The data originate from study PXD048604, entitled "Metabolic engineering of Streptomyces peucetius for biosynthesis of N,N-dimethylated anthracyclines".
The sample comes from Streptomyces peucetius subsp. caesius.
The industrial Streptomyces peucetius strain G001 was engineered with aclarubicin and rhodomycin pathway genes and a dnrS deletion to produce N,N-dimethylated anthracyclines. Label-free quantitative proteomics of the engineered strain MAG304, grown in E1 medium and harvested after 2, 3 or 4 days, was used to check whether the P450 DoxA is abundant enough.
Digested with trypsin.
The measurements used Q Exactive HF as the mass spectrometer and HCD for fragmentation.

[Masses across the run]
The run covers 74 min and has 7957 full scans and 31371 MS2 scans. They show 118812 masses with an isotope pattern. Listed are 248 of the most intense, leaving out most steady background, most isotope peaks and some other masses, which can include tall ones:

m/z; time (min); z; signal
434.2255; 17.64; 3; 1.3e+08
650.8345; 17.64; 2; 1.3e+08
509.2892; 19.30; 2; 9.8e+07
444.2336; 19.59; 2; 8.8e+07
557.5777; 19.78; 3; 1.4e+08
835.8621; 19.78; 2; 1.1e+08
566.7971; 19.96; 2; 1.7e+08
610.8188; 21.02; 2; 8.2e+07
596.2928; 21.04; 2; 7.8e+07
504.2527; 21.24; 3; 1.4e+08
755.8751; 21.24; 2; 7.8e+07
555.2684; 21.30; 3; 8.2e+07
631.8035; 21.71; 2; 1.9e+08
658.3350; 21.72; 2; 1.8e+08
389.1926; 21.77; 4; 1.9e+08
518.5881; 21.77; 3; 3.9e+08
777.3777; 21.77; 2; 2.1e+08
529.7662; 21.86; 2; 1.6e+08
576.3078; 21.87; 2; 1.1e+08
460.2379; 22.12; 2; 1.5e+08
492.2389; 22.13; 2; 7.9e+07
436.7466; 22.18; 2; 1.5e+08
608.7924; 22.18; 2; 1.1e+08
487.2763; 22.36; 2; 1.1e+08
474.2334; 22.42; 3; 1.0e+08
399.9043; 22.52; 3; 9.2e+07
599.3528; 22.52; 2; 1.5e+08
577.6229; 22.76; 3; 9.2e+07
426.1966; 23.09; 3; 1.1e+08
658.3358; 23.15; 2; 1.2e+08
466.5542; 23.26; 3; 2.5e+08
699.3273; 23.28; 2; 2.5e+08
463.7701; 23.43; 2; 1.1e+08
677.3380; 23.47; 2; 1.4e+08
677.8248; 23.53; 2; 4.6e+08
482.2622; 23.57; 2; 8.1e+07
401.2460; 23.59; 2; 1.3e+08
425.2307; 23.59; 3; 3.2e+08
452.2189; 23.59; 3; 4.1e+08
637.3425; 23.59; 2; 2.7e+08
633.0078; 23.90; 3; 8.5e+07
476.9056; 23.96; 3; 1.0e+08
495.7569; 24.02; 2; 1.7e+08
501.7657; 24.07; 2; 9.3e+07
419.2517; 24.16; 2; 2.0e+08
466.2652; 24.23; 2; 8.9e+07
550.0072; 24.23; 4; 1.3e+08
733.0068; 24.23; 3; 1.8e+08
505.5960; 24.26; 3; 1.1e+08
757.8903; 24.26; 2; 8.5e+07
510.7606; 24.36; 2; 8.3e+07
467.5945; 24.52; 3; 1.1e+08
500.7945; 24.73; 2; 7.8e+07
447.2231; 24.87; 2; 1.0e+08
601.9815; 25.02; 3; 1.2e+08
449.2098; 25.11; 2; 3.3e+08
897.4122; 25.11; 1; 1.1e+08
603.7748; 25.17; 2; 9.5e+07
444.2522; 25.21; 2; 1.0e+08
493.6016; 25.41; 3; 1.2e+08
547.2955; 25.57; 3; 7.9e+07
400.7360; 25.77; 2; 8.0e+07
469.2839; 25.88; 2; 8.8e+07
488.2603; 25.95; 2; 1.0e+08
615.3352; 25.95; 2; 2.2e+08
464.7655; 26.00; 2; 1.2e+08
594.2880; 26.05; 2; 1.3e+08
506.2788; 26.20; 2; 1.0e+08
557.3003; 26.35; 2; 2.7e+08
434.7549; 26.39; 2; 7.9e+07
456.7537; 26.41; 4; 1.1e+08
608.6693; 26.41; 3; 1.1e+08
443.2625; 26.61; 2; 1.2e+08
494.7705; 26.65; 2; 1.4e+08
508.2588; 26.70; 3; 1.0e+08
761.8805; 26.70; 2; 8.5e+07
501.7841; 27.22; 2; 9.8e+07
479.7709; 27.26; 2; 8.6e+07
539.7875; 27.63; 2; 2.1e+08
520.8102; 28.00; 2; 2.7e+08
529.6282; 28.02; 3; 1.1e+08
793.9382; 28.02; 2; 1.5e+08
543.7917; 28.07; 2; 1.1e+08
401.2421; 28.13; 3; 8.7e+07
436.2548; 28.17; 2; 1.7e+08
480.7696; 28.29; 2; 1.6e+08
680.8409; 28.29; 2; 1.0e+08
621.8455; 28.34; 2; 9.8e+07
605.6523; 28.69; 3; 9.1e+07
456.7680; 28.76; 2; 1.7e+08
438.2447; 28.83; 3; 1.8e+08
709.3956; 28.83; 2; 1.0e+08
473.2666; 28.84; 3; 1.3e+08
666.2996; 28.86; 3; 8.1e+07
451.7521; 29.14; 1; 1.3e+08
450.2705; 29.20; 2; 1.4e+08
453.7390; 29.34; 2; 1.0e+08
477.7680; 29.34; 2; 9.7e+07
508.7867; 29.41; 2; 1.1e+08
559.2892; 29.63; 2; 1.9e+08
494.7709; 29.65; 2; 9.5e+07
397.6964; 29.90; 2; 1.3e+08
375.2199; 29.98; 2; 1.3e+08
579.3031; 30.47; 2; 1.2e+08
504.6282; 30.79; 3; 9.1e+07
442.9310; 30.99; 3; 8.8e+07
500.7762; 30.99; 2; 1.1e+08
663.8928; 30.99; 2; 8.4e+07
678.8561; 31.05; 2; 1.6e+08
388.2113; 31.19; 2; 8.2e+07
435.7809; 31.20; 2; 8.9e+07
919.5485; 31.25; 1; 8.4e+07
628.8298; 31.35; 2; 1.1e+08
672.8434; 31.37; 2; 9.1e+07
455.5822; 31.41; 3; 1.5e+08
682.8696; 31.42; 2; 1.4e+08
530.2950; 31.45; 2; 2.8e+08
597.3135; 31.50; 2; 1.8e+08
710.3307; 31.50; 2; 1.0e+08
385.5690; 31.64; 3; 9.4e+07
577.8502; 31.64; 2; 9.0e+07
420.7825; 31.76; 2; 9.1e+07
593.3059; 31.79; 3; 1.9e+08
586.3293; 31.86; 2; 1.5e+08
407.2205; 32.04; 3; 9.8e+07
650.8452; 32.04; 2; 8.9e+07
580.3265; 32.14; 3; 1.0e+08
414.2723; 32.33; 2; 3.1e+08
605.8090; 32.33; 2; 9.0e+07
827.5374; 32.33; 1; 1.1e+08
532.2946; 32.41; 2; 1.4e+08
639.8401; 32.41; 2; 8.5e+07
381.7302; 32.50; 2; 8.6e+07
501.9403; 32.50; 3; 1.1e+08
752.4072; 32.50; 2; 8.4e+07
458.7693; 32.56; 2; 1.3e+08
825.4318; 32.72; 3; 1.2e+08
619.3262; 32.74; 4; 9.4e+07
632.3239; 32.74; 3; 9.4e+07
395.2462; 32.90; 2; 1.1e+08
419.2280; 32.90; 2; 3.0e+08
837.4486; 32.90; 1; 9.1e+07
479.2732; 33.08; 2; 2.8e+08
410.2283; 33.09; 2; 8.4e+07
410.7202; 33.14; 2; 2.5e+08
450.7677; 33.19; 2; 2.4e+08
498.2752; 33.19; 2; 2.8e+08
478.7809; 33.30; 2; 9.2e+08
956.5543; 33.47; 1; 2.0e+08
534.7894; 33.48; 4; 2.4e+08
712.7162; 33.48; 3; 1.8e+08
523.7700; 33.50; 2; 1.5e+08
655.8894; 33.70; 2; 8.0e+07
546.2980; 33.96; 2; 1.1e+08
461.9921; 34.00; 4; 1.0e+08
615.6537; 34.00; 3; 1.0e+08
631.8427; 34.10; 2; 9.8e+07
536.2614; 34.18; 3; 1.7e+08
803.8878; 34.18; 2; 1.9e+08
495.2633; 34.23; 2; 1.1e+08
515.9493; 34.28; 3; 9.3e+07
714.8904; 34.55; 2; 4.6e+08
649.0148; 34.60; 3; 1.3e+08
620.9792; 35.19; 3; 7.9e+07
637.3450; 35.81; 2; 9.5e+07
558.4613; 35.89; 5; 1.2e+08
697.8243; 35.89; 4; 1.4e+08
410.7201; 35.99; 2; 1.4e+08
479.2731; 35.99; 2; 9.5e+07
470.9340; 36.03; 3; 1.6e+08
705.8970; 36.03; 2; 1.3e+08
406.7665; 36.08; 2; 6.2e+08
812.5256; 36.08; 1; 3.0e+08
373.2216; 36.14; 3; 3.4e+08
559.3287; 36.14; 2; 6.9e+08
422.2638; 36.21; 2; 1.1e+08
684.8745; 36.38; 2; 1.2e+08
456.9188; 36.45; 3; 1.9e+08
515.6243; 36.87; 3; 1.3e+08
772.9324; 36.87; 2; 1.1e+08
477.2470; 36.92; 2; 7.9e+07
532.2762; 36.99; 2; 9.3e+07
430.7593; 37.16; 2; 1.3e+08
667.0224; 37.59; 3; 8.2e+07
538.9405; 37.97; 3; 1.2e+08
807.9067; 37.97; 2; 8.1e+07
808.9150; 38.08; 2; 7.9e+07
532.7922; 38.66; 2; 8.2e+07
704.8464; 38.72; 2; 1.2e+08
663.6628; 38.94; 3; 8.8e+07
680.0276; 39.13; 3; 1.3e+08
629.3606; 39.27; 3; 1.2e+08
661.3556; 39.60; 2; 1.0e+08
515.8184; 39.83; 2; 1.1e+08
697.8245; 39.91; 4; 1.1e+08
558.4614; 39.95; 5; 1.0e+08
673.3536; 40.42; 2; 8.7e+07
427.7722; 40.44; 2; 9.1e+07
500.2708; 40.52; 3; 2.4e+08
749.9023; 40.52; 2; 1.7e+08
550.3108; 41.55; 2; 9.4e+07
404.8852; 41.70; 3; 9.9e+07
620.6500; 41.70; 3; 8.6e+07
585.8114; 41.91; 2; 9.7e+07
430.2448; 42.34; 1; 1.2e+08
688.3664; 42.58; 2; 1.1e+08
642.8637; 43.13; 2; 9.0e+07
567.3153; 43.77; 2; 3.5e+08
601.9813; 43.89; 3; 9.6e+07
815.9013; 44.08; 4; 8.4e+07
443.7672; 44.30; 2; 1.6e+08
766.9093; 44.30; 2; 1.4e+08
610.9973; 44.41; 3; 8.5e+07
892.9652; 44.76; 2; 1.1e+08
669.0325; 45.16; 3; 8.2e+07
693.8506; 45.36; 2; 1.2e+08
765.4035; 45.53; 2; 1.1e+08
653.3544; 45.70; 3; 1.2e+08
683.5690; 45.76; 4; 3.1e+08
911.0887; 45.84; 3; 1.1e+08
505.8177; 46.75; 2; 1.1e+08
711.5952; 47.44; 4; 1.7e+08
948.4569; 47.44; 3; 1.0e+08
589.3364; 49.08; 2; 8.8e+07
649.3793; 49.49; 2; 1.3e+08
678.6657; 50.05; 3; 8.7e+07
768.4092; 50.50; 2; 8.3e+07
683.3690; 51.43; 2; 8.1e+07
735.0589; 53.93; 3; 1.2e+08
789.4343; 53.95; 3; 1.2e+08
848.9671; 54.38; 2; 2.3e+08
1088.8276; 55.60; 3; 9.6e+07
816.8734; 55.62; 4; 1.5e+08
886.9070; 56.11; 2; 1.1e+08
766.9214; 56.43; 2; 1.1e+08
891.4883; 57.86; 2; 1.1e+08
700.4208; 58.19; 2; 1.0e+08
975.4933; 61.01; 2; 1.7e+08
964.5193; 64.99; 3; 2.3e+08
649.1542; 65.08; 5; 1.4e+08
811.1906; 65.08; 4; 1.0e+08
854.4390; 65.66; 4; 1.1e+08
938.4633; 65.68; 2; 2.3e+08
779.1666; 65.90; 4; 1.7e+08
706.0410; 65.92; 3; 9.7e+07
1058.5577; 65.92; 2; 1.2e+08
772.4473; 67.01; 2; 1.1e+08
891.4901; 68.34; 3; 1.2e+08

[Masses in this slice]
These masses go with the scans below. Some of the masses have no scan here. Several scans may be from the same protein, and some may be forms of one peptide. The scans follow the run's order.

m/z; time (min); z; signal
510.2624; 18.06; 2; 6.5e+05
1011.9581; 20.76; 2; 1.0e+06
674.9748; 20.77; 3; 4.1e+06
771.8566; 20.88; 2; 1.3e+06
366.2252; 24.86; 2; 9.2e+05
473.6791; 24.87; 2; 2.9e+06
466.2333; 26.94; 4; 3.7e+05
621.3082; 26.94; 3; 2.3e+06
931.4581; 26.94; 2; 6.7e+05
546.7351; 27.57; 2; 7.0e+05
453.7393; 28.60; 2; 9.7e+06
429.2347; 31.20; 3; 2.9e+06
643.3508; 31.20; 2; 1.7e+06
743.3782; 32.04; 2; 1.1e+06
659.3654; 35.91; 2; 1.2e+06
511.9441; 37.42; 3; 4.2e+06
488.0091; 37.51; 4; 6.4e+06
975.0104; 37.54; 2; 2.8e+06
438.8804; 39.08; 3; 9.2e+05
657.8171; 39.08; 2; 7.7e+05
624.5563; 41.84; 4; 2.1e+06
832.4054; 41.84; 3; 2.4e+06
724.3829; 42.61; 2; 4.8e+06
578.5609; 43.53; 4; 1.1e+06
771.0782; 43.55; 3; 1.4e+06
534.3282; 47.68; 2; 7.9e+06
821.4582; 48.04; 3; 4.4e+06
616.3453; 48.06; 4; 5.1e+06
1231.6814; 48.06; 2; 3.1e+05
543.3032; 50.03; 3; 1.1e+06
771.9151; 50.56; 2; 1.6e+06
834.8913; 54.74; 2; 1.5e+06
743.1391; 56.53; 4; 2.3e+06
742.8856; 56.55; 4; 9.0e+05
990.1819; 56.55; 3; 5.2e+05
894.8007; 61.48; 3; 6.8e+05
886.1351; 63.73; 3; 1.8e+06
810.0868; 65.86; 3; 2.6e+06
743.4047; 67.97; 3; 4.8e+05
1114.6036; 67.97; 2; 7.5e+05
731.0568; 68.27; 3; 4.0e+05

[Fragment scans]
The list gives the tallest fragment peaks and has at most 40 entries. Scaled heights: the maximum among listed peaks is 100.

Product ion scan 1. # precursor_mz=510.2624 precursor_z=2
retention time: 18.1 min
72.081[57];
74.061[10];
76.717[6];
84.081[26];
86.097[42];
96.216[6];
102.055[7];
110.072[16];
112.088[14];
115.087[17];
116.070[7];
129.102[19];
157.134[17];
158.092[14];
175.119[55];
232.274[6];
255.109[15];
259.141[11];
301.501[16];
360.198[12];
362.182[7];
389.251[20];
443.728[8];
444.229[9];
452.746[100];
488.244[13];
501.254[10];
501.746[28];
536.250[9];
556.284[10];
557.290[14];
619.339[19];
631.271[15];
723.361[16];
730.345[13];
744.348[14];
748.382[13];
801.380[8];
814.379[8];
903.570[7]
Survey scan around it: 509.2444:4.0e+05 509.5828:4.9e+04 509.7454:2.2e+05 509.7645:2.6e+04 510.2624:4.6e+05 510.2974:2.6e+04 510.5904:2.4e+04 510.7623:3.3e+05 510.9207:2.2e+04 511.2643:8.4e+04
Best hit: DRETELTR (99%)
Fragment ions: 74.061 = immonium T, 86.097 = immonium L/I, 102.055 = immonium E, 112.088 = immonium R-NH3, 158.092 = y1-NH3, 175.119 = y1, 255.109 = b2-NH3, 259.141 = y2-NH3, 389.251 = y3, 444.229 = y7-NH3^2, 452.746 = y7^2, 501.254 = prec-H2O^2, 501.746 = prec-NH3^2, 619.339 = y5, 631.271 = b5, 744.348 = b6, 748.382 = y6

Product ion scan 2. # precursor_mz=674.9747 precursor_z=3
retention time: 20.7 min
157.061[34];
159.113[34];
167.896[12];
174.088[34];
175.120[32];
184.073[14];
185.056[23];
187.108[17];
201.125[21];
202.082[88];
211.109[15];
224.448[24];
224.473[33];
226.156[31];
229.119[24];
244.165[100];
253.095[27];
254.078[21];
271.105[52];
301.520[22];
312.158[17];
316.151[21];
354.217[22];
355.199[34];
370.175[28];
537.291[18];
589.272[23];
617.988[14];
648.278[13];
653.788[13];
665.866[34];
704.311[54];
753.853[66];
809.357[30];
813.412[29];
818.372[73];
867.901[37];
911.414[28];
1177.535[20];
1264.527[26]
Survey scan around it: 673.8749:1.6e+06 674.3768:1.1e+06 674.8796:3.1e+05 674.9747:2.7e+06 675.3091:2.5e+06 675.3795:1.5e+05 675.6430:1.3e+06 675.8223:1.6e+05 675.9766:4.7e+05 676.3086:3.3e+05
Best hit: NSSVEVTESGTERC(+57.02)DQPK (90%)
Fragment ions: 159.113 = internal SV-CO, 174.088 = a2, 184.073 = b2-H2O, 185.056 = b2-NH3, 187.108 = internal SV, 201.125 = internal VT, 202.082 = b2, 211.109 = internal VE-H2O, 226.156 = y2-H2O, 229.119 = internal VE, 244.165 = y2, 271.105 = b3-H2O, 316.151 = internal SVE, 355.199 = y3-NH3, 370.175 = b4-H2O, 589.272 = y10^2, 653.788 = y11^2, 704.311 = y12^2, 753.853 = y13^2, 809.357 = y14-H2O^2, 818.372 = y14^2, 867.901 = y15^2, 911.414 = y16^2, 1177.535 = y10

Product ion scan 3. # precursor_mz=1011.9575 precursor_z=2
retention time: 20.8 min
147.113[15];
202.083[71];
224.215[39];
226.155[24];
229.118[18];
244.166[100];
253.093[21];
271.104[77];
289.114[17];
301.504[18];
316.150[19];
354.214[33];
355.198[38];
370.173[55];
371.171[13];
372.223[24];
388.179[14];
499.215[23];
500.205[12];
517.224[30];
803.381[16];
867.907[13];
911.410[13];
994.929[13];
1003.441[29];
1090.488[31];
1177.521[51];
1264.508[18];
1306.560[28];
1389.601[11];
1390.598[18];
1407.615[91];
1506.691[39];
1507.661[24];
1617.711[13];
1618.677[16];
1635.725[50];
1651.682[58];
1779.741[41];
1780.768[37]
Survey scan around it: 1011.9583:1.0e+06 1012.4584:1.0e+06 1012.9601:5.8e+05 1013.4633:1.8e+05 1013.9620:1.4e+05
Same neutral mass as scan 2, in a different charge state and at about the same time. The peaks in common include that scan's b2, y2, y10, y15^2 and y16^2.
Best hit: NSSVEVTESGTERC(+57.02)DQPK (99%)
Fragment ions: 147.113 = y1, 202.083 = b2, 226.155 = y2-H2O, 229.118 = internal VE, 244.166 = y2, 271.104 = b3-H2O, 289.114 = b3, 316.150 = internal SVE, 354.214 = y3-H2O, 355.198 = y3-NH3, 370.173 = b4-H2O, 372.223 = y3, 388.179 = b4, 499.215 = b5-H2O, 500.205 = b5-NH3, 517.224 = b5, 803.381 = y6, 867.907 = y15^2, 911.410 = y16^2, 1003.441 = prec-NH3^2, 1090.488 = y9, 1177.521 = y10, 1306.560 = y11, 1389.601 = y12-H2O, 1390.598 = y12-NH3, 1407.615 = y12, 1506.691 = y13, 1617.711 = y14-H2O, 1618.677 = y14-NH3, 1635.725 = y14, 1651.682 = b15, 1779.741 = b16

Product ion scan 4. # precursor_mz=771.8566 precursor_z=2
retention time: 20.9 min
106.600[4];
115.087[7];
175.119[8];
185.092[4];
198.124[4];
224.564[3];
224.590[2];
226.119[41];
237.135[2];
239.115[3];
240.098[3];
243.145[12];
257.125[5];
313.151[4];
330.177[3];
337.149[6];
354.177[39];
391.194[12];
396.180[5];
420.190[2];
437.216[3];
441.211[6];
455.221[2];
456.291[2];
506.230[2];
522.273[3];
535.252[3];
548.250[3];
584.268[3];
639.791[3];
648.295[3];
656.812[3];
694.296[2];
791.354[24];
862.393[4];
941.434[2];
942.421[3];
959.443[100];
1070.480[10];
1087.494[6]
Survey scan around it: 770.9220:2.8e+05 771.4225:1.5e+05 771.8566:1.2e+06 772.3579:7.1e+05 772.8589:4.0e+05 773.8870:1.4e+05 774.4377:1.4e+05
Best hit: (+42.01)-TSPQQPAPSTDSER (99%)
Fragment ions: 175.119 = y1, 185.092 = internal SP, 198.124 = internal PQ-CO, 226.119 = internal PQ, 257.125 = internal QQ, 313.151 = internal SPQ, 354.177 = internal PQQ, 391.194 = y3, 396.180 = y7^2, 441.211 = internal SPQQ, 535.252 = y10-H2O^2, 584.268 = b5, 648.295 = y12-NH3^2, 656.812 = y12^2, 694.296 = y6, 791.354 = y7, 862.393 = y8, 941.434 = y9-H2O, 942.421 = y9-NH3, 959.443 = y9, 1070.480 = y10-NH3, 1087.494 = y10

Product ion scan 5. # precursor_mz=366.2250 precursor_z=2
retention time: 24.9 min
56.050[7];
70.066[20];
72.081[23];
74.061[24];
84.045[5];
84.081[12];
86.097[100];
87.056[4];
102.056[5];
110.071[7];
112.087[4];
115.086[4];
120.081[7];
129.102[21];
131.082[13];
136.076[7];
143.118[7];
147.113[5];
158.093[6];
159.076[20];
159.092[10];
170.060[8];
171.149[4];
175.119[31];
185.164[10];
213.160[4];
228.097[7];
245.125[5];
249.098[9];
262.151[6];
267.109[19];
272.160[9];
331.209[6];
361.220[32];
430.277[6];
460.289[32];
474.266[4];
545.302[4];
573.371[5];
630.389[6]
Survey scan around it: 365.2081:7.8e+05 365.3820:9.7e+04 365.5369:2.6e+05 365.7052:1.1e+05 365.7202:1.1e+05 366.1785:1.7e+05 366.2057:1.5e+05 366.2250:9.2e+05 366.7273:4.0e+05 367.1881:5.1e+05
Best hit: TGLVVSR (99%)
Fragment ions: 72.081 = immonium V, 74.061 = a1, 86.097 = immonium L/I, 112.087 = immonium R-NH3, 131.082 = a2, 158.093 = y1-NH3, 159.076 = b2, 175.119 = y1, 185.164 = internal LV-CO, 213.160 = internal LV, 245.125 = y2-NH3, 262.151 = y2, 272.160 = b3, 361.220 = y3, 460.289 = y4, 573.371 = y5, 630.389 = y6

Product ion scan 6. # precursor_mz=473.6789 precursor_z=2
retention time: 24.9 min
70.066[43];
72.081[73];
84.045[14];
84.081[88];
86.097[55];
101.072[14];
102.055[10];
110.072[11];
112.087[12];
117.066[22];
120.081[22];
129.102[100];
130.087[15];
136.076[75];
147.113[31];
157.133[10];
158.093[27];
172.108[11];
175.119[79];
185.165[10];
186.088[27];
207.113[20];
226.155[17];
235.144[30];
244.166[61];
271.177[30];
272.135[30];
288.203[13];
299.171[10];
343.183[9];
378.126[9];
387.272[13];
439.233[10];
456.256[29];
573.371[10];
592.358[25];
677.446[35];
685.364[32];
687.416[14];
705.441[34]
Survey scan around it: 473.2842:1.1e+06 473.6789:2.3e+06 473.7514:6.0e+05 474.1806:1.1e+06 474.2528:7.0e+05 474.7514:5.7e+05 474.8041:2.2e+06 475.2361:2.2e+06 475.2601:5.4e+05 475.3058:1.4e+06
Best hit: unidentified

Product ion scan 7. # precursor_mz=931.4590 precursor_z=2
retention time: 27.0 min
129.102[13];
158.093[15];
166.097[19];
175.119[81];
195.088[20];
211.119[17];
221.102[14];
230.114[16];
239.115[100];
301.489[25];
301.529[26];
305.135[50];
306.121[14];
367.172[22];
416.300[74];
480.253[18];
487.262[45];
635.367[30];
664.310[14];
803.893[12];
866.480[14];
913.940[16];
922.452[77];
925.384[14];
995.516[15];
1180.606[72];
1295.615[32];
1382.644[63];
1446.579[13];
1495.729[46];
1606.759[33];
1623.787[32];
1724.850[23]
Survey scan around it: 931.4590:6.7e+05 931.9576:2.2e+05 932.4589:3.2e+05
Best hit: HTQLSDGQETYADLKR (99%)
Fragment ions: 158.093 = y1-NH3, 175.119 = y1, 211.119 = a2, 221.102 = b2-H2O, 230.114 = internal TQ, 239.115 = b2, 367.172 = b3, 416.300 = y3, 480.253 = b4, 664.310 = b6-H2O, 803.893 = y14-NH3^2, 866.480 = y7, 922.452 = prec-H2O^2, 995.516 = y8, 1180.606 = y10, 1295.615 = y11, 1382.644 = y12, 1495.729 = y13, 1606.759 = y14-NH3, 1623.787 = y14, 1724.850 = y15

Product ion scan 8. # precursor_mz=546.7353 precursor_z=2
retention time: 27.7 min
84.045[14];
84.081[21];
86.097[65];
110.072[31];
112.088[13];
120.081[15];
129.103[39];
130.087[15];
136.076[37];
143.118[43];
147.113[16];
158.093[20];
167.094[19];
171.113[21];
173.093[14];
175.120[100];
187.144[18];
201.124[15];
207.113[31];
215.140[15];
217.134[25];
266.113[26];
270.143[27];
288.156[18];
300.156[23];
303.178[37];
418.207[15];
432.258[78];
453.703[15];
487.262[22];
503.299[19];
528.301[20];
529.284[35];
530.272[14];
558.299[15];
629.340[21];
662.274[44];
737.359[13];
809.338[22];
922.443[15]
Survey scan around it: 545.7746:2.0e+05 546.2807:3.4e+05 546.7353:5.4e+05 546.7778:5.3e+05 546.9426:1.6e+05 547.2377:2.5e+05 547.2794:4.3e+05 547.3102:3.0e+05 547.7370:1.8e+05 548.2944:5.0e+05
Best hit: EGPFDEDAGR (99%)
From: NAD(P)/FAD-dependent oxidoreductase (OGH68_04535, A0ABY6I213)
Fragment ions: 84.045 = immonium E-H2O, 112.088 = immonium R-NH3, 120.081 = immonium F, 158.093 = y1-NH3, 175.120 = y1, 266.113 = b3-H2O, 303.178 = y3, 418.207 = y4, 453.703 = y8^2, 662.274 = y6, 809.338 = y7

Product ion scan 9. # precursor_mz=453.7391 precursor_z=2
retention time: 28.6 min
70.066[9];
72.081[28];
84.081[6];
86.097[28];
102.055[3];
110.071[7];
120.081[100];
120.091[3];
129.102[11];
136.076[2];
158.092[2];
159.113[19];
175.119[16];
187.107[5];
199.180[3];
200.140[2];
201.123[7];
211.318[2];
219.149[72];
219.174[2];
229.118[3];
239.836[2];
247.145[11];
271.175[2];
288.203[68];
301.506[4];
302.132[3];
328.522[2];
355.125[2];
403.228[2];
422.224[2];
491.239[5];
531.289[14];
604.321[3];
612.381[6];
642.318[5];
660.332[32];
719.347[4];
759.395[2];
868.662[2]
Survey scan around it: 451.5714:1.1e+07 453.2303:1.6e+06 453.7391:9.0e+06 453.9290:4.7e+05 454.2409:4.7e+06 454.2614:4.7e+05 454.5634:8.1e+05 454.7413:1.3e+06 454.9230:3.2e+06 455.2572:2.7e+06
Best hit: FVEGADIR (99%)
From: Iron-siderophore ABC transporter substrate-binding protein (OGH68_16215, A0ABY6I7G3)
Fragment ions: 72.081 = immonium V, 86.097 = immonium L/I, 102.055 = immonium E, 120.081 = immonium F, 158.092 = y1-NH3, 175.119 = y1, 201.123 = internal VE-CO, 219.149 = a2, 229.118 = internal VE, 247.145 = b2, 271.175 = y2-NH3, 288.203 = y2, 403.228 = y3, 531.289 = y5, 642.318 = y6-H2O, 660.332 = y6, 759.395 = y7

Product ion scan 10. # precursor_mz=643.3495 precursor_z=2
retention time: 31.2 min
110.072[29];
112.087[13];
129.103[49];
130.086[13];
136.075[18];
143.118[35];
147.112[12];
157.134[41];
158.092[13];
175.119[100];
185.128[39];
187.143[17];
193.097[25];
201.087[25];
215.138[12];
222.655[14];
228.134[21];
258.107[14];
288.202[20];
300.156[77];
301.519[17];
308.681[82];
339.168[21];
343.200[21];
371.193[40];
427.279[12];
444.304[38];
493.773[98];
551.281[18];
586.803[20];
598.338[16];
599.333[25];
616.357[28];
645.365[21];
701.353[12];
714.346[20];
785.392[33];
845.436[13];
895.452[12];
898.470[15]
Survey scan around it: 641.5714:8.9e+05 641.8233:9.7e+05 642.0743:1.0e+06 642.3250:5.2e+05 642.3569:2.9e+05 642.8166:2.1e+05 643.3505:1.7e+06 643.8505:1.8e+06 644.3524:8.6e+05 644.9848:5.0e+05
Best hit: LADALADGDRIR (99%)
Fragment ions: 112.087 = immonium R-NH3, 157.134 = a2, 158.092 = y1-NH3, 175.119 = y1, 185.128 = b2, 258.107 = internal ADA, 288.202 = y2, 300.156 = b3, 343.200 = a4, 371.193 = b4, 427.279 = y3-NH3, 444.304 = y3, 493.773 = y9^2, 551.281 = y10^2, 586.803 = y11^2, 598.338 = y5-H2O, 599.333 = y5-NH3, 616.357 = y5, 714.346 = y6-NH3, 785.392 = y7-NH3, 898.470 = y8-NH3

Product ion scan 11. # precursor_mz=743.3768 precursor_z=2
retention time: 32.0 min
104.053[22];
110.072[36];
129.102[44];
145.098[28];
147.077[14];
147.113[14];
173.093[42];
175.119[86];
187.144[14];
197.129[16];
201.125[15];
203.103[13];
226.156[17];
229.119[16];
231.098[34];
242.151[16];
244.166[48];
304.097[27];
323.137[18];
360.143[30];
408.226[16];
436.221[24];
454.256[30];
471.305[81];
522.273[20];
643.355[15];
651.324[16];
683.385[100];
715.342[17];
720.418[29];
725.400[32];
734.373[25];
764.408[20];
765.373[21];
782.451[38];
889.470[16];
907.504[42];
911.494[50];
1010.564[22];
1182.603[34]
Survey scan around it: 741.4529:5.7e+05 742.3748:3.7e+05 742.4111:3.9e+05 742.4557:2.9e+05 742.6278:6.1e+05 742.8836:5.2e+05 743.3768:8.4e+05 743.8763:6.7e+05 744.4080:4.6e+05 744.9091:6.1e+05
Best hit: TAMGDVEVPDAPKR (99%)
From: Iron-siderophore ABC transporter substrate-binding protein (OGH68_16215, A0ABY6I7G3)
Fragment ions: 104.053 = immonium M, 145.098 = a2, 173.093 = b2, 175.119 = y1, 197.129 = internal VP, 201.125 = internal VE-CO, 226.156 = internal PK, 229.119 = internal VE, 304.097 = internal MGD, 471.305 = y4, 683.385 = y6, 734.373 = prec-H2O^2, 782.451 = y7, 911.494 = y8, 1010.564 = y9, 1182.603 = y11

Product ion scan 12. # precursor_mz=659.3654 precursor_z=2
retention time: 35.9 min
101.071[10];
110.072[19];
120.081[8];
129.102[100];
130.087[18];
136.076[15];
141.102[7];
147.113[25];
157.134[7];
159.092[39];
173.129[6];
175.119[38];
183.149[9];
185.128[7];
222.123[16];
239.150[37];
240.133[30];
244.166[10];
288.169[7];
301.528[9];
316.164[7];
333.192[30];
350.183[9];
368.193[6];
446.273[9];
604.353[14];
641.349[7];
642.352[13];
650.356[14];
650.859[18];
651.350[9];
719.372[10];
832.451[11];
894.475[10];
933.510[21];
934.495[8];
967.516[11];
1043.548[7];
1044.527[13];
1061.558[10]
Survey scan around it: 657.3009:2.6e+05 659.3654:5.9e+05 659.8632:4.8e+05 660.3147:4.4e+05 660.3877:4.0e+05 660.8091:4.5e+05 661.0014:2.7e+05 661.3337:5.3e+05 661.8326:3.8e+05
Best hit: QKQTLDSALWK (99%)
From: Iron-siderophore ABC transporter substrate-binding protein (OGH68_16215, A0ABY6I7G3)
Fragment ions: 101.071 = a1, 129.102 = y1-H2O, 130.087 = y1-NH3, 147.113 = y1, 157.134 = internal AL-CO, 159.092 = immonium W, 185.128 = internal AL, 239.150 = b2-H2O, 240.133 = b2-NH3, 316.164 = y2-NH3, 333.192 = y2, 368.193 = b3-NH3, 446.273 = y3, 604.353 = y5, 650.356 = prec-H2O^2, 650.859 = prec-NH3^2, 719.372 = y6, 832.451 = y7, 933.510 = y8, 967.516 = b9-H2O, 1043.548 = y9-H2O, 1044.527 = y9-NH3, 1061.558 = y9

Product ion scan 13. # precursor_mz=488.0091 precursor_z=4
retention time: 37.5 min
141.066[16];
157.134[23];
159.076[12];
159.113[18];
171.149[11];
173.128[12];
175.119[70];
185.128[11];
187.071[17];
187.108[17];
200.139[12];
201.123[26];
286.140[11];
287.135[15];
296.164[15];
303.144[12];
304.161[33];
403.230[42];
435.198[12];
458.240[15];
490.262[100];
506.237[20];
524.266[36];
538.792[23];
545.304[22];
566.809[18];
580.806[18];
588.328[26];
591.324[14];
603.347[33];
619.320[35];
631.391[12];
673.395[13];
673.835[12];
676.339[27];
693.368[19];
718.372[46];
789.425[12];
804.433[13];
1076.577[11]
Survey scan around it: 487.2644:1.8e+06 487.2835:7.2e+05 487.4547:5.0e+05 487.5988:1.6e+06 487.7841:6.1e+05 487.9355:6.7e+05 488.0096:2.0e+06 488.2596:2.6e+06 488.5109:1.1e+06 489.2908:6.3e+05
Best hit: YRDALGKENIADLSVER (99%)
Fragment ions: 157.134 = internal AL-CO, 159.076 = internal DA-CO, 159.113 = internal SV-CO, 173.128 = internal LS-CO, 175.119 = y1, 185.128 = internal AL, 187.071 = internal DA, 187.108 = internal SV, 201.123 = internal LS, 287.135 = y2-NH3, 303.144 = b2-NH3, 304.161 = y2, 403.230 = y3, 435.198 = b3, 458.240 = b8-H2O^2, 490.262 = y4, 506.237 = b4, 524.266 = b9^2, 580.806 = b10^2, 591.324 = a5, 603.347 = y5, 619.320 = b5, 673.835 = b12^2, 676.339 = b6, 718.372 = y6, 804.433 = b7

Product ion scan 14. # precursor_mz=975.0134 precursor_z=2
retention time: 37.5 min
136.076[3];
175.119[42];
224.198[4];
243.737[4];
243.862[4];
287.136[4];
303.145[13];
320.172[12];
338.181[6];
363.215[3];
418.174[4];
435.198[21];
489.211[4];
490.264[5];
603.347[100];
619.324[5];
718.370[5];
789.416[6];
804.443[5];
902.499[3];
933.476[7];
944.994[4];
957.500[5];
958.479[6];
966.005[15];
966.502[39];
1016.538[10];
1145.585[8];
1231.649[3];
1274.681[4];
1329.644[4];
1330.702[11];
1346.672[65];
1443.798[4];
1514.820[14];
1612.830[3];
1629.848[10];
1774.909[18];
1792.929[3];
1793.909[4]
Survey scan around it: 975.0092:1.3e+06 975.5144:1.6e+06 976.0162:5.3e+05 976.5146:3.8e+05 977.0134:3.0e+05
The same neutral mass as scan 13, at another charge and at about the same time. The peaks in common include scan 13's b3, b5, b7, y1, y4, y5 and y6.
Best hit: YRDALGKENIADLSVER (99%)
Fragment ions: 136.076 = immonium Y, 175.119 = y1, 287.136 = y2-NH3, 303.145 = b2-NH3, 320.172 = b2, 418.174 = b3-NH3, 435.198 = b3, 489.211 = b4-NH3, 490.264 = y4, 603.347 = y5, 619.324 = b5, 718.370 = y6, 789.416 = y7, 804.443 = b7, 902.499 = y8, 933.476 = b8, 966.005 = prec-H2O^2, 966.502 = prec-NH3^2, 1016.538 = y9, 1145.585 = y10, 1231.649 = b11, 1329.644 = b12-NH3, 1330.702 = y12, 1346.672 = b12, 1443.798 = y13, 1514.820 = y14, 1612.830 = y15-NH3, 1629.848 = y15, 1774.909 = b16

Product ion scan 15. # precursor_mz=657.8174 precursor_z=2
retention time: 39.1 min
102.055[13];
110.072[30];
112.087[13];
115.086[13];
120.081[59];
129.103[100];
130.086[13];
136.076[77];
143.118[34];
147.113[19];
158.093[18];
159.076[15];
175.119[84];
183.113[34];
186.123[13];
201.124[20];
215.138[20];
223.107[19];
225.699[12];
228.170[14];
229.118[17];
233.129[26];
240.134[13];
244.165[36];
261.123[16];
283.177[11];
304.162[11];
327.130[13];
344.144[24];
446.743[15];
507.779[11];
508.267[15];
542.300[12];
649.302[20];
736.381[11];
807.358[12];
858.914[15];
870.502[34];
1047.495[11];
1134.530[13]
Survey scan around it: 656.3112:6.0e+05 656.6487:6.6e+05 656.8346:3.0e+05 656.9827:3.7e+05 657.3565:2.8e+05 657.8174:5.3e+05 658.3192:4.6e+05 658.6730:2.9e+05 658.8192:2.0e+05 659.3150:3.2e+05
Best hit: YSGDRVEWFR (90%)
From: DUF2550 domain-containing protein (OGH68_25090, A0ABY6IFC4)
Fragment ions: 102.055 = immonium E, 112.087 = immonium R-NH3, 120.081 = immonium F, 136.076 = immonium Y, 158.093 = y1-NH3, 175.119 = y1, 223.107 = a2, 446.743 = y6^2, 508.267 = y3, 649.302 = prec-NH3^2, 736.381 = y5, 807.358 = b7, 1047.495 = y8-NH3, 1134.530 = y9-NH3

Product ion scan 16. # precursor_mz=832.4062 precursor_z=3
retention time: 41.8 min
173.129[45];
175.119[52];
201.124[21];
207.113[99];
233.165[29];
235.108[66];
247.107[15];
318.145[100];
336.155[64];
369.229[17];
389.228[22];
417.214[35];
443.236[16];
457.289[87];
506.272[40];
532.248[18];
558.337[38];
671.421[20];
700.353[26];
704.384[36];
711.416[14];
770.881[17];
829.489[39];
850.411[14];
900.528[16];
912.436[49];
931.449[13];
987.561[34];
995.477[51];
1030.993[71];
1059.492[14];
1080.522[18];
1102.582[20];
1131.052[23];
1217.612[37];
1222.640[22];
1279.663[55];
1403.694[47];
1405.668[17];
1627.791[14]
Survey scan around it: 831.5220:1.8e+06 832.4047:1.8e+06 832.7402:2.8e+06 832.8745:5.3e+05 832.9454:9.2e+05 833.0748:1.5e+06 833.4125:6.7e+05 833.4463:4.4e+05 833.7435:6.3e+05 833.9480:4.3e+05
Best hit: AYTVAGAYASHWDDSAGTLTPGKR (99%)
Fragment ions: 173.129 = internal TV-CO, 175.119 = y1, 201.124 = internal TV, 207.113 = a2, 235.108 = b2, 318.145 = b3-H2O, 336.155 = b3, 417.214 = b4-H2O, 457.289 = y4, 558.337 = y5, 671.421 = y6, 770.881 = y14^2, 829.489 = y8, 850.411 = b9-H2O, 900.528 = y9, 931.449 = y17^2, 987.561 = y10, 995.477 = y19^2, 1030.993 = y20^2, 1059.492 = b21-H2O^2, 1080.522 = y21^2, 1102.582 = y11, 1131.052 = y22^2, 1217.612 = y12, 1403.694 = y13, 1627.791 = y15

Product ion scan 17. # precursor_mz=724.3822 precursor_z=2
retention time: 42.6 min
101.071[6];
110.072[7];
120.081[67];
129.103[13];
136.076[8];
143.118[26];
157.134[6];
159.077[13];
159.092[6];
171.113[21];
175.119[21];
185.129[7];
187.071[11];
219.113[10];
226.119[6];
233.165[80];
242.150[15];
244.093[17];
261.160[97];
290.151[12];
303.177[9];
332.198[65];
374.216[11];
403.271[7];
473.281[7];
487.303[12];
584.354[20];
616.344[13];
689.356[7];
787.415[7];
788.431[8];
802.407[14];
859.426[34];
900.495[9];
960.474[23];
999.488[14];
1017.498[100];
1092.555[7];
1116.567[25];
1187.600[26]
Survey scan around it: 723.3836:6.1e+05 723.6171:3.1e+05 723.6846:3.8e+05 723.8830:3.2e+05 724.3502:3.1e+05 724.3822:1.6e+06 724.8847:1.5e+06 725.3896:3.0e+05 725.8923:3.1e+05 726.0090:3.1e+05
Best hit: FLAVGTGGEELAGAR (99%)
Fragment ions: 120.081 = immonium F, 143.118 = internal AV-CO, 157.134 = internal LA-CO, 159.077 = internal GT, 171.113 = internal AV, 175.119 = y1, 185.129 = internal LA, 187.071 = internal GE, 233.165 = a2, 242.150 = internal LAG, 244.093 = internal GGE, 261.160 = b2, 303.177 = y3, 332.198 = b3, 374.216 = y4, 487.303 = y5, 616.344 = y6, 802.407 = y8, 859.426 = y9, 960.474 = y10, 999.488 = y11-H2O, 1017.498 = y11, 1116.567 = y12, 1187.600 = y13

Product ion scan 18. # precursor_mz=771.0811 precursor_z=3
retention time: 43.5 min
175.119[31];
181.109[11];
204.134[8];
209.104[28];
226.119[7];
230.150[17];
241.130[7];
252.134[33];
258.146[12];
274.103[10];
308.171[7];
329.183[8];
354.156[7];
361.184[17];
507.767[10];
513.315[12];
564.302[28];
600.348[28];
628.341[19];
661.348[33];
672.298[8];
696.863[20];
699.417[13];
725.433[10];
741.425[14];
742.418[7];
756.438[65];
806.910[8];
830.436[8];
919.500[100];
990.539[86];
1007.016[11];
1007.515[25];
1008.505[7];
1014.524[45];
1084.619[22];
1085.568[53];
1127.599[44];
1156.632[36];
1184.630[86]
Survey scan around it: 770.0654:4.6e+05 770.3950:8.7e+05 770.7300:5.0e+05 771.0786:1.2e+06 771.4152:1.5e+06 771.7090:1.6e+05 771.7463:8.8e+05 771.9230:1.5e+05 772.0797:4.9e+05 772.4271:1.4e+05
Best hit: TRDVGVLSADAVHAYGVSGPIAR (99%)
Fragment ions: 175.119 = y1, 181.109 = internal HA-CO, 209.104 = internal HA, 241.130 = b2-NH3, 274.103 = internal SAD, 308.171 = internal AVH, 507.767 = b10^2, 513.315 = y5, 564.302 = y11^2, 600.348 = y6, 628.341 = b6, 661.348 = b13^2, 696.863 = b14^2, 699.417 = y7, 741.425 = b7, 756.438 = y8, 806.910 = b16^2, 919.500 = y9, 990.539 = y10, 1014.524 = b10, 1085.568 = b11, 1127.599 = y11, 1156.632 = a12, 1184.630 = b12

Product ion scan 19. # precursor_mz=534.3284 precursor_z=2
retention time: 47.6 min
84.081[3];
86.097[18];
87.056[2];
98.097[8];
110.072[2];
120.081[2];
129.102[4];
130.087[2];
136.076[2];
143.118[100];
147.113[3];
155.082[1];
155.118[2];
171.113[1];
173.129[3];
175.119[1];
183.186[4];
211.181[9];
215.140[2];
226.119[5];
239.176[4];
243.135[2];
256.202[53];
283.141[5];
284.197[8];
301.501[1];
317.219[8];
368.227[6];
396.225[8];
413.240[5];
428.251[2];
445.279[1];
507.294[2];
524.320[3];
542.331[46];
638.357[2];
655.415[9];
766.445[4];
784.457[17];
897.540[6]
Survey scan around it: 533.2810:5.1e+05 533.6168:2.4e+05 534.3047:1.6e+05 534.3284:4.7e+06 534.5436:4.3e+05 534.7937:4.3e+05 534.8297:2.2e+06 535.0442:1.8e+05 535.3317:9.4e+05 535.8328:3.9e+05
Best hit: not identified

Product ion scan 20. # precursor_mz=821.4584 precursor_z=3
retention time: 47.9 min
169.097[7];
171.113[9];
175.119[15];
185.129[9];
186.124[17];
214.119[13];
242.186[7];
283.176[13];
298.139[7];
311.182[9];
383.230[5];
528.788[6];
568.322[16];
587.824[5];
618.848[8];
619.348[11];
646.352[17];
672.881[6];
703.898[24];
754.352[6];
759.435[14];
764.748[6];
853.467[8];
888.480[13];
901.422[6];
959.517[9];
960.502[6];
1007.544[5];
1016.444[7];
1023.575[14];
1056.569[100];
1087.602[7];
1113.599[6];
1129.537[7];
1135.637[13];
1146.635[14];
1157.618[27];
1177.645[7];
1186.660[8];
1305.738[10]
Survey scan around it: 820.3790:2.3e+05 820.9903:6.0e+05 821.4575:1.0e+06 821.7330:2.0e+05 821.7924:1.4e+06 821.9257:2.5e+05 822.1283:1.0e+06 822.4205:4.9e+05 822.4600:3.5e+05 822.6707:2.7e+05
Best hit: AVPGRPLAFGGPGKTPAEISAALER (90%)
Fragment ions: 169.097 = internal PA, 171.113 = b2, 175.119 = y1, 185.129 = internal LA, 186.124 = internal GK, 283.176 = internal PGK, 298.139 = internal PAE, 311.182 = internal PGR, 528.788 = y10^2, 646.352 = y6, 703.898 = b15^2, 759.435 = y7, 888.480 = y8, 959.517 = y9, 1023.575 = b11, 1056.569 = y10, 1146.635 = y23^2, 1157.618 = y11, 1177.645 = b13, 1305.738 = b14

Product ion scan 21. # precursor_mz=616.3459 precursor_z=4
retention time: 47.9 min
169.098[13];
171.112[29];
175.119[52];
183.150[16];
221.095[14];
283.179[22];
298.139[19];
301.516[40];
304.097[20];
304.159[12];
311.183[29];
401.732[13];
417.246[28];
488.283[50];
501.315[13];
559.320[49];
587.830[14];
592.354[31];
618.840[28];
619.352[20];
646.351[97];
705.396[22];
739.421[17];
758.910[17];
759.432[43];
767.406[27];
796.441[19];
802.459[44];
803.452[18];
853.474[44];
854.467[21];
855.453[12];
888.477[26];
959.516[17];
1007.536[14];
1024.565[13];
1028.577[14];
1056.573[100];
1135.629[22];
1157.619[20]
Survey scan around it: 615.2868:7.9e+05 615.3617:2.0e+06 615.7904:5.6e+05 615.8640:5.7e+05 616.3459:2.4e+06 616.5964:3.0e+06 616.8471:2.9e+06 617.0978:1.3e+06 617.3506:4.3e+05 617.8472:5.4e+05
The same neutral mass as scan 20, in a different charge state and at about the same time. Shared peaks include scan 20's b2, y1, y6, y7, y8, y9, y10 and y11.
Best hit: AVPGRPLAFGGPGKTPAEISAALER (99%)
Fragment ions: 169.098 = internal PA, 171.112 = b2, 175.119 = y1, 283.179 = internal PGK, 298.139 = internal PAE, 304.159 = y2, 311.183 = internal PGR, 417.246 = y3, 488.283 = y4, 559.320 = y5, 592.354 = internal PGRPLA, 646.351 = y6, 759.432 = y7, 888.477 = y8, 959.516 = y9, 1056.573 = y10, 1135.629 = b24-H2O^2, 1157.619 = y11

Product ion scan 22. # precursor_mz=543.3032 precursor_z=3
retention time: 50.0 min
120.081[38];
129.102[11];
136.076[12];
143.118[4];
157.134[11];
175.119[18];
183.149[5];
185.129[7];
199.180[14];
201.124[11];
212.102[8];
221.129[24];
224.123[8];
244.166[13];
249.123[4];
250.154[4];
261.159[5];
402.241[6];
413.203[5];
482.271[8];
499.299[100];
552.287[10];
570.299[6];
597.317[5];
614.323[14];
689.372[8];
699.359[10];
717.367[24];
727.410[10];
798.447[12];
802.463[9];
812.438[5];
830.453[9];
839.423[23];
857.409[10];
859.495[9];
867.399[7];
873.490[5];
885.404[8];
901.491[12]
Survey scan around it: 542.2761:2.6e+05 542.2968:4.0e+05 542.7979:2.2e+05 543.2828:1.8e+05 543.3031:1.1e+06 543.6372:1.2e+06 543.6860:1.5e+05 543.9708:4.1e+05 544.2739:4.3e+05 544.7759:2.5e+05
Best hit: EAGRGVFIALDPNIR (99%)
Fragment ions: 120.081 = immonium F, 157.134 = internal IA-CO, 175.119 = y1, 185.129 = internal IA, 212.102 = internal PN, 250.154 = y4^2, 261.159 = internal FI, 482.271 = y4-NH3, 499.299 = y4, 552.287 = b6-H2O, 570.299 = b6, 614.323 = y5, 689.372 = a7, 699.359 = b7-H2O, 717.367 = b7, 727.410 = y6, 798.447 = y7, 802.463 = a8, 812.438 = b8-H2O, 830.453 = b8, 873.490 = a9, 901.491 = b9

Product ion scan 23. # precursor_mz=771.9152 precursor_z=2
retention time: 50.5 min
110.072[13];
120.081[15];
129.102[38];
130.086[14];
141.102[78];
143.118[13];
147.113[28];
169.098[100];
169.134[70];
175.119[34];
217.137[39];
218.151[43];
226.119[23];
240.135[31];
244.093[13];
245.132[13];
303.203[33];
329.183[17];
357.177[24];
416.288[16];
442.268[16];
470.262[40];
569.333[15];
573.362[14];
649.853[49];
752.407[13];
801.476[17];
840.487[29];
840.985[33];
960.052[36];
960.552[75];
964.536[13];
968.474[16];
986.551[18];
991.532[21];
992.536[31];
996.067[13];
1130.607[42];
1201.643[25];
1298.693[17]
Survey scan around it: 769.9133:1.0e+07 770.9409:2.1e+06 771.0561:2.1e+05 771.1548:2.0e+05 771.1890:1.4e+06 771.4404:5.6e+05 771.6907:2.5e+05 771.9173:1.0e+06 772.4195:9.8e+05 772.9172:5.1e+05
Best hit: LMPAGSGQLDELIAK (99%)
Fragment ions: 129.102 = y1-H2O, 130.086 = y1-NH3, 147.113 = y1, 217.137 = a2, 218.151 = y2, 226.119 = internal PAG, 245.132 = b2, 357.177 = internal QLD, 573.362 = y5, 649.853 = y13^2, 801.476 = y7, 986.551 = y9, 1130.607 = y11, 1201.643 = y12, 1298.693 = y13

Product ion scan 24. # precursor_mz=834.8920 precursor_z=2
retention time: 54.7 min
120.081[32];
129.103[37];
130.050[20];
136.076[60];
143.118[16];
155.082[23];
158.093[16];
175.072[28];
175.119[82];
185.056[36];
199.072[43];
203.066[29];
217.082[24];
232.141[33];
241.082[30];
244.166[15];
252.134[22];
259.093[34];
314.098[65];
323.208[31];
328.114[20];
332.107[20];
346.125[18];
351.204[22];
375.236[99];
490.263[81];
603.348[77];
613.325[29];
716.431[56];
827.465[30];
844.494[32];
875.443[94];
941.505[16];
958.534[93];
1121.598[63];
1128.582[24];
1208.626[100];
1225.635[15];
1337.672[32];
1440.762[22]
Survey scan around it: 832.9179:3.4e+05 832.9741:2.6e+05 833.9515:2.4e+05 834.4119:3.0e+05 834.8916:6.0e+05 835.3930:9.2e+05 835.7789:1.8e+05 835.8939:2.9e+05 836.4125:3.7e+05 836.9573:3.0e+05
Best hit: DSEESYNQLLDSLR (99%)
Fragment ions: 136.076 = immonium Y, 158.093 = y1-NH3, 175.072 = a2, 175.119 = y1, 185.056 = b2-H2O, 199.072 = internal SE-H2O, 203.066 = b2, 217.082 = internal SE, 241.082 = internal EE-H2O, 259.093 = internal EE, 314.098 = b3-H2O, 328.114 = internal SEE-H2O, 332.107 = b3, 346.125 = internal SEE, 375.236 = y3, 490.263 = y4, 603.348 = y5, 716.431 = y6, 827.465 = y7-NH3, 844.494 = y7, 941.505 = y8-NH3, 958.534 = y8, 1121.598 = y9, 1208.626 = y10, 1337.672 = y11

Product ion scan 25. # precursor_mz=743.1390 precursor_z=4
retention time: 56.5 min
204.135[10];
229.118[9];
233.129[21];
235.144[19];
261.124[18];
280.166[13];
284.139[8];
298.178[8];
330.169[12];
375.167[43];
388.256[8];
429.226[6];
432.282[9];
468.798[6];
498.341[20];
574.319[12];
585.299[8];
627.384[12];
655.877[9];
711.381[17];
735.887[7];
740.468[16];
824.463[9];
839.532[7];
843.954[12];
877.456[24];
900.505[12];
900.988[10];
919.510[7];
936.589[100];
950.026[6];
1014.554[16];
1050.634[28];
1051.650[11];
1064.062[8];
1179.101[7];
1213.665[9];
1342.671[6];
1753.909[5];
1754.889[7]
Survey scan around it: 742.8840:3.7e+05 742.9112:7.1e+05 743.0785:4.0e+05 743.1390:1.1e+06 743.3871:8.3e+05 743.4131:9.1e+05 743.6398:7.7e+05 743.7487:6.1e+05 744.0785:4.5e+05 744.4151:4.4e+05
Best hit: IAPTVMTETTGLPWKENFQLHADALGK with an M+1 precursor (90%)
From: Iron-siderophore ABC transporter substrate-binding protein (OGH68_16215, A0ABY6I7G3)
Fragment ions: 204.135 = y2, 388.256 = y4, 574.319 = y6, 585.299 = y15^3, 711.381 = y7, 735.887 = y13^2, 824.463 = y8, 877.456 = y15^2, 1342.671 = y12, 1753.909 = y15

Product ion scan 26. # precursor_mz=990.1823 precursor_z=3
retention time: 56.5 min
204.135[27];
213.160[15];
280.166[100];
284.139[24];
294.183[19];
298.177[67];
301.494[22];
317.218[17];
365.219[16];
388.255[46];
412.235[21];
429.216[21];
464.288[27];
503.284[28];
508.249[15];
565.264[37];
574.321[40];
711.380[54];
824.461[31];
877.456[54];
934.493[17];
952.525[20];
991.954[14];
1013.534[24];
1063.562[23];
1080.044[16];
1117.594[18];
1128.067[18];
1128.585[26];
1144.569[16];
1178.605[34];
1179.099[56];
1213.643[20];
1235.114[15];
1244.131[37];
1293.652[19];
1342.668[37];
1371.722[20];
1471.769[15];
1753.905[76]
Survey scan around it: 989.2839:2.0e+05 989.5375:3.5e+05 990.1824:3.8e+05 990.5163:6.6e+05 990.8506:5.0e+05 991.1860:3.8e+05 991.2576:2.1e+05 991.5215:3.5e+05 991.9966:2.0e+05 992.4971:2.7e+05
Best hit: IAPTVMTETTGLPWKENFQLHADALGK (99%)
From: Iron-siderophore ABC transporter substrate-binding protein (OGH68_16215, A0ABY6I7G3)
Fragment ions: 204.135 = y2, 280.166 = internal PTV-H2O, 284.139 = internal PW, 298.177 = internal PTV, 317.218 = y3, 365.219 = b4-H2O, 388.255 = y4, 412.235 = internal PWK, 429.216 = internal PTVM, 464.288 = b5-H2O, 503.284 = y5, 574.321 = y6, 711.380 = y7, 824.461 = y8, 877.456 = y15^2, 952.525 = y9, 1063.562 = y19^2, 1128.067 = y20^2, 1178.605 = y21^2, 1179.099 = y21^2+i, 1213.643 = y11, 1235.114 = y22-H2O^2, 1244.131 = y22^2, 1293.652 = y23^2, 1342.668 = y12, 1753.905 = y15

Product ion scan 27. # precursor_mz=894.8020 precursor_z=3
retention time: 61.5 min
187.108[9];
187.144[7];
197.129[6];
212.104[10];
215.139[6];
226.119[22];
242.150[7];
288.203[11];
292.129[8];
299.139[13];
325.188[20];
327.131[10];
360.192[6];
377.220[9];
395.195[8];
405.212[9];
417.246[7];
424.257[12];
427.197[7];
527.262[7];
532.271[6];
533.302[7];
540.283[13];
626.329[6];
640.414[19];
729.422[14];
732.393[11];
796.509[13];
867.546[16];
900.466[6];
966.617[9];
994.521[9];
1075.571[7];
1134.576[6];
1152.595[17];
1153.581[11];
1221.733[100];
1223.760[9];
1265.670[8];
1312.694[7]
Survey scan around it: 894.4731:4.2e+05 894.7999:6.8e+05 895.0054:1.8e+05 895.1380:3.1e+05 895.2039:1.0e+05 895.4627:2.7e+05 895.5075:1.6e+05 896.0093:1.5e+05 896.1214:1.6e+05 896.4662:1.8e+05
Best hit: AM(+15.99)PQVVSITQNTELGTVYTVDEIR with an M+2 precursor (80%) / something unlisted (20%)
Fragment ions: 288.203 = y2, 417.246 = y3, 532.271 = y4, 732.393 = y6, 994.521 = y8, 1134.576 = y10-H2O, 1152.595 = y10, 1265.670 = y11

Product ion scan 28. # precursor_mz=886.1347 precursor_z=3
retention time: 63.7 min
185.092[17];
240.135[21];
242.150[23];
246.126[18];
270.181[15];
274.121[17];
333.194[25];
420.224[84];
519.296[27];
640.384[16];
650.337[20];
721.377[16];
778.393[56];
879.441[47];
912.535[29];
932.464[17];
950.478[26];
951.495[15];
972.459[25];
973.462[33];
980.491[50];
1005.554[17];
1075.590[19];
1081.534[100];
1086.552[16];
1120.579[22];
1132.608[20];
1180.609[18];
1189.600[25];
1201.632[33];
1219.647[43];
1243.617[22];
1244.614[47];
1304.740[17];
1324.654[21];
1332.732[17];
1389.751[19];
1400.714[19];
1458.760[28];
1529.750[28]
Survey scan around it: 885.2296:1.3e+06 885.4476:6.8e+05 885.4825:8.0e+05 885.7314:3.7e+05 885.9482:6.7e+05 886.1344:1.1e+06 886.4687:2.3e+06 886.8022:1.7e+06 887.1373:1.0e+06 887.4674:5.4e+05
Best hit: LGVPLRFEYGSLGSVTTTGAMVSWK (99%)
Fragment ions: 246.126 = internal SW-CO, 270.181 = b3, 274.121 = internal SW, 333.194 = y2, 420.224 = y3, 519.296 = y4, 650.337 = y5, 721.377 = y6, 778.393 = y7, 879.441 = y8, 912.535 = b8, 980.491 = y9, 1075.590 = b9, 1081.534 = y10, 1132.608 = b10, 1180.609 = y11, 1201.632 = b11-H2O, 1219.647 = b11, 1243.617 = y23^2, 1304.740 = a12, 1324.654 = y13, 1332.732 = b12, 1389.751 = b13, 1458.760 = b14-H2O

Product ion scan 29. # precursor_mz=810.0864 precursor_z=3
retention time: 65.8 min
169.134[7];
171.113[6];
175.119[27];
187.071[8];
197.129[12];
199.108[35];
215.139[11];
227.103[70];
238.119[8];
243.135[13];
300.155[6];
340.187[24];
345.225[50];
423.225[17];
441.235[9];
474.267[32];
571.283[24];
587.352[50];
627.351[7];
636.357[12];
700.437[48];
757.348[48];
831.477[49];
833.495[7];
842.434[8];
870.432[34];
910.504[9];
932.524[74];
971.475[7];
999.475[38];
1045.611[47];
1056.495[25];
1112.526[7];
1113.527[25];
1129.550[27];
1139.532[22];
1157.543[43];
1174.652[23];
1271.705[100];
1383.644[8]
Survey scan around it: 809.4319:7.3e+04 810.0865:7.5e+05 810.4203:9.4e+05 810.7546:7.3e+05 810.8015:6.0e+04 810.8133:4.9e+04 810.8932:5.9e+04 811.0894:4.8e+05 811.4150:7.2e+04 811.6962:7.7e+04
Best hit: GLREDGELEGTPELTMLLEGLR (99%)
Fragment ions: 171.113 = b2, 175.119 = y1, 187.071 = internal GE, 197.129 = internal LT-H2O, 199.108 = internal TP, 215.139 = internal LT, 227.103 = internal PE, 243.135 = internal EL, 300.155 = internal GEL, 340.187 = internal PEL, 345.225 = y3, 441.235 = internal TPEL, 474.267 = y4, 571.283 = b5, 587.352 = y5, 627.351 = y11-H2O^2, 636.357 = y11^2, 700.437 = y6, 757.348 = b7, 831.477 = y7, 842.434 = a8, 870.432 = b8, 932.524 = y8, 971.475 = a9, 999.475 = b9, 1045.611 = y9, 1056.495 = b10, 1129.550 = a11, 1139.532 = b11-H2O, 1157.543 = b11, 1174.652 = y10, 1271.705 = y11, 1383.644 = b13

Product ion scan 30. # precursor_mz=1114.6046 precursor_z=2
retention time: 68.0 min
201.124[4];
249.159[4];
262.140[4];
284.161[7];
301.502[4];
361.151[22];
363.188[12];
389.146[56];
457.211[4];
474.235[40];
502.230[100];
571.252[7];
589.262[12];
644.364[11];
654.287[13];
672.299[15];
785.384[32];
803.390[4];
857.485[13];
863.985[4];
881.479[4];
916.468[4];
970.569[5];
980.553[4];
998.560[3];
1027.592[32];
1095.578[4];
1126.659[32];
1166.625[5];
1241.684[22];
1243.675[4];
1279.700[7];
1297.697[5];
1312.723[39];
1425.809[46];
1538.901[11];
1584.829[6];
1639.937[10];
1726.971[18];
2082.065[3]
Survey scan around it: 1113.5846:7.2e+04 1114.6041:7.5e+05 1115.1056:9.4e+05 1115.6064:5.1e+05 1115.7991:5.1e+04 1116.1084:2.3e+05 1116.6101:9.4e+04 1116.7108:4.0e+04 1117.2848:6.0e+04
Best hit: (-17.03)-QNYISTILADVGLGRPAITDK (99%)
From: Iron-siderophore ABC transporter substrate-binding protein (OGH68_16215, A0ABY6I7G3)
Fragment ions: 201.124 = internal IS, 262.140 = y2, 361.151 = a3, 363.188 = y3, 389.146 = b3, 474.235 = a4, 502.230 = b4, 571.252 = b5-H2O, 589.262 = b5, 644.364 = y6, 672.299 = b6-H2O, 785.384 = b7-H2O, 803.390 = b7, 857.485 = y8, 863.985 = y17^2, 970.569 = y9, 1027.592 = y10, 1126.659 = y11, 1241.684 = y12, 1312.723 = y13, 1425.809 = y14, 1538.901 = y15, 1584.829 = b15, 1639.937 = y16, 1726.971 = y17

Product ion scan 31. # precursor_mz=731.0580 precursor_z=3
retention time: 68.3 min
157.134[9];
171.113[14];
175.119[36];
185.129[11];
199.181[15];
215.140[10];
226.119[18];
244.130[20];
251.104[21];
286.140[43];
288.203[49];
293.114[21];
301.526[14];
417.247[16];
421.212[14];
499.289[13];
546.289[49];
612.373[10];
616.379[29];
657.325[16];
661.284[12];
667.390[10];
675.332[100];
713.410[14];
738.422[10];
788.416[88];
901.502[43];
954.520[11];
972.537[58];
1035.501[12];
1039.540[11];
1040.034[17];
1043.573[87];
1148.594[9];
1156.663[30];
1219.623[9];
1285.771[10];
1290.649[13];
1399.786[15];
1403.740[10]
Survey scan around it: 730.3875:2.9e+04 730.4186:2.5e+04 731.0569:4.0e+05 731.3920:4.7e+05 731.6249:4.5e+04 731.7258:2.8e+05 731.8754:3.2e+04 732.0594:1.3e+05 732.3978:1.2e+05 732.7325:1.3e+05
Best hit: LGDYETLDKIAALIEEELR (99%)
Fragment ions: 157.134 = internal IA-CO, 171.113 = b2, 175.119 = y1, 185.129 = internal IA, 215.140 = internal TL, 244.130 = internal DK, 286.140 = b3, 288.203 = y2, 293.114 = internal YE, 417.247 = y3, 546.289 = y4, 657.325 = y5-H2O, 661.284 = b6-H2O, 675.332 = y5, 788.416 = y6, 901.502 = y7, 954.520 = y8-H2O, 972.537 = y8, 1035.501 = b9, 1039.540 = y18^2, 1040.034 = y18^2+i, 1043.573 = y9, 1148.594 = b10, 1156.663 = y10, 1219.623 = b11, 1290.649 = b12, 1399.786 = y12, 1403.740 = b13

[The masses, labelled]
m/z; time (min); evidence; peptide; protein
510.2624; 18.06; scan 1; DRETELTR; -
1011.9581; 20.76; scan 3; NSSVEVTESGTERC(+57.02)DQPK; -
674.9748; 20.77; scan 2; NSSVEVTESGTERC(+57.02)DQPK; -
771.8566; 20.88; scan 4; (+42.01)-TSPQQPAPSTDSER; -
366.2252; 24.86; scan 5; TGLVVSR; -
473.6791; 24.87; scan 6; unknown; -
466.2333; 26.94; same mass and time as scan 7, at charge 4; HTQLSDGQETYADLKR; -
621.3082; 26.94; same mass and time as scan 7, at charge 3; HTQLSDGQETYADLKR; -
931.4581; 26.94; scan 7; HTQLSDGQETYADLKR; -
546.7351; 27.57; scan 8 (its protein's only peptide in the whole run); EGPFDEDAGR; NAD(P)/FAD-dependent oxidoreductase (A0ABY6I213) (rests on one peptide)
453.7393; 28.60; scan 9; FVEGADIR; Iron-siderophore ABC transporter substrate-binding protein (A0ABY6I7G3)
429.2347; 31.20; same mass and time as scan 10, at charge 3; LADALADGDRIR; -
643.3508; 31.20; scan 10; LADALADGDRIR; -
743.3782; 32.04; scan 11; TAMGDVEVPDAPKR; Iron-siderophore ABC transporter substrate-binding protein (A0ABY6I7G3)
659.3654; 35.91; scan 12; QKQTLDSALWK; Iron-siderophore ABC transporter substrate-binding protein (A0ABY6I7G3)
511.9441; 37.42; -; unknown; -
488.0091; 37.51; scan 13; YRDALGKENIADLSVER; -
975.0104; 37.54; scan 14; YRDALGKENIADLSVER; -
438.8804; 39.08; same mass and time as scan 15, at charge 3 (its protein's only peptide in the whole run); YSGDRVEWFR; DUF2550 domain-containing protein (A0ABY6IFC4) (rests on one peptide)
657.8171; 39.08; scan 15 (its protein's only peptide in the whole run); YSGDRVEWFR; DUF2550 domain-containing protein (A0ABY6IFC4) (rests on one peptide)
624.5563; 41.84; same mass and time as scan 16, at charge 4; AYTVAGAYASHWDDSAGTLTPGKR; -
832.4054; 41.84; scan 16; AYTVAGAYASHWDDSAGTLTPGKR; -
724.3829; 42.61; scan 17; FLAVGTGGEELAGAR; -
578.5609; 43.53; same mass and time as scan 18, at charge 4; TRDVGVLSADAVHAYGVSGPIAR; -
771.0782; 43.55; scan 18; TRDVGVLSADAVHAYGVSGPIAR; -
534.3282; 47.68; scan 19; unknown; -
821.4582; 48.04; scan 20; AVPGRPLAFGGPGKTPAEISAALER; -
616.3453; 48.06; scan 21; AVPGRPLAFGGPGKTPAEISAALER; -
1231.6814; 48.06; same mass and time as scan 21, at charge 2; AVPGRPLAFGGPGKTPAEISAALER; -
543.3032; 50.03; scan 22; EAGRGVFIALDPNIR; -
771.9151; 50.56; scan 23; LMPAGSGQLDELIAK; -
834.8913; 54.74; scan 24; DSEESYNQLLDSLR; -
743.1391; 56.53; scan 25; IAPTVMTETTGLPWKENFQLHADALGK with an M+1 precursor; Iron-siderophore ABC transporter substrate-binding protein (A0ABY6I7G3)
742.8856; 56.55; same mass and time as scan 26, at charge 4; IAPTVMTETTGLPWKENFQLHADALGK; Iron-siderophore ABC transporter substrate-binding protein (A0ABY6I7G3)
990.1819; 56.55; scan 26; IAPTVMTETTGLPWKENFQLHADALGK; Iron-siderophore ABC transporter substrate-binding protein (A0ABY6I7G3)
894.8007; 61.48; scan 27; AM(+15.99)PQVVSITQNTELGTVYTVDEIR with an M+2 precursor (uncertain); -
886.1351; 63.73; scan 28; LGVPLRFEYGSLGSVTTTGAMVSWK; -
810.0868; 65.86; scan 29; GLREDGELEGTPELTMLLEGLR; -
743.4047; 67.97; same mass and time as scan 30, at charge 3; (-17.03)-QNYISTILADVGLGRPAITDK; Iron-siderophore ABC transporter substrate-binding protein (A0ABY6I7G3)
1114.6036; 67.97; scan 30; (-17.03)-QNYISTILADVGLGRPAITDK; Iron-siderophore ABC transporter substrate-binding protein (A0ABY6I7G3)
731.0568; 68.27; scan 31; LGDYETLDKIAALIEEELR; -

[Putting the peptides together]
- Scans 9, 11, 12, 25, 26 and 30: 5 peptides of Iron-siderophore ABC transporter substrate-binding protein (OGH68_16215, A0ABY6I7G3). These scans cover residues 48-61, 143-169, 207-214, 219-239 and 274-284 of its 324 residues.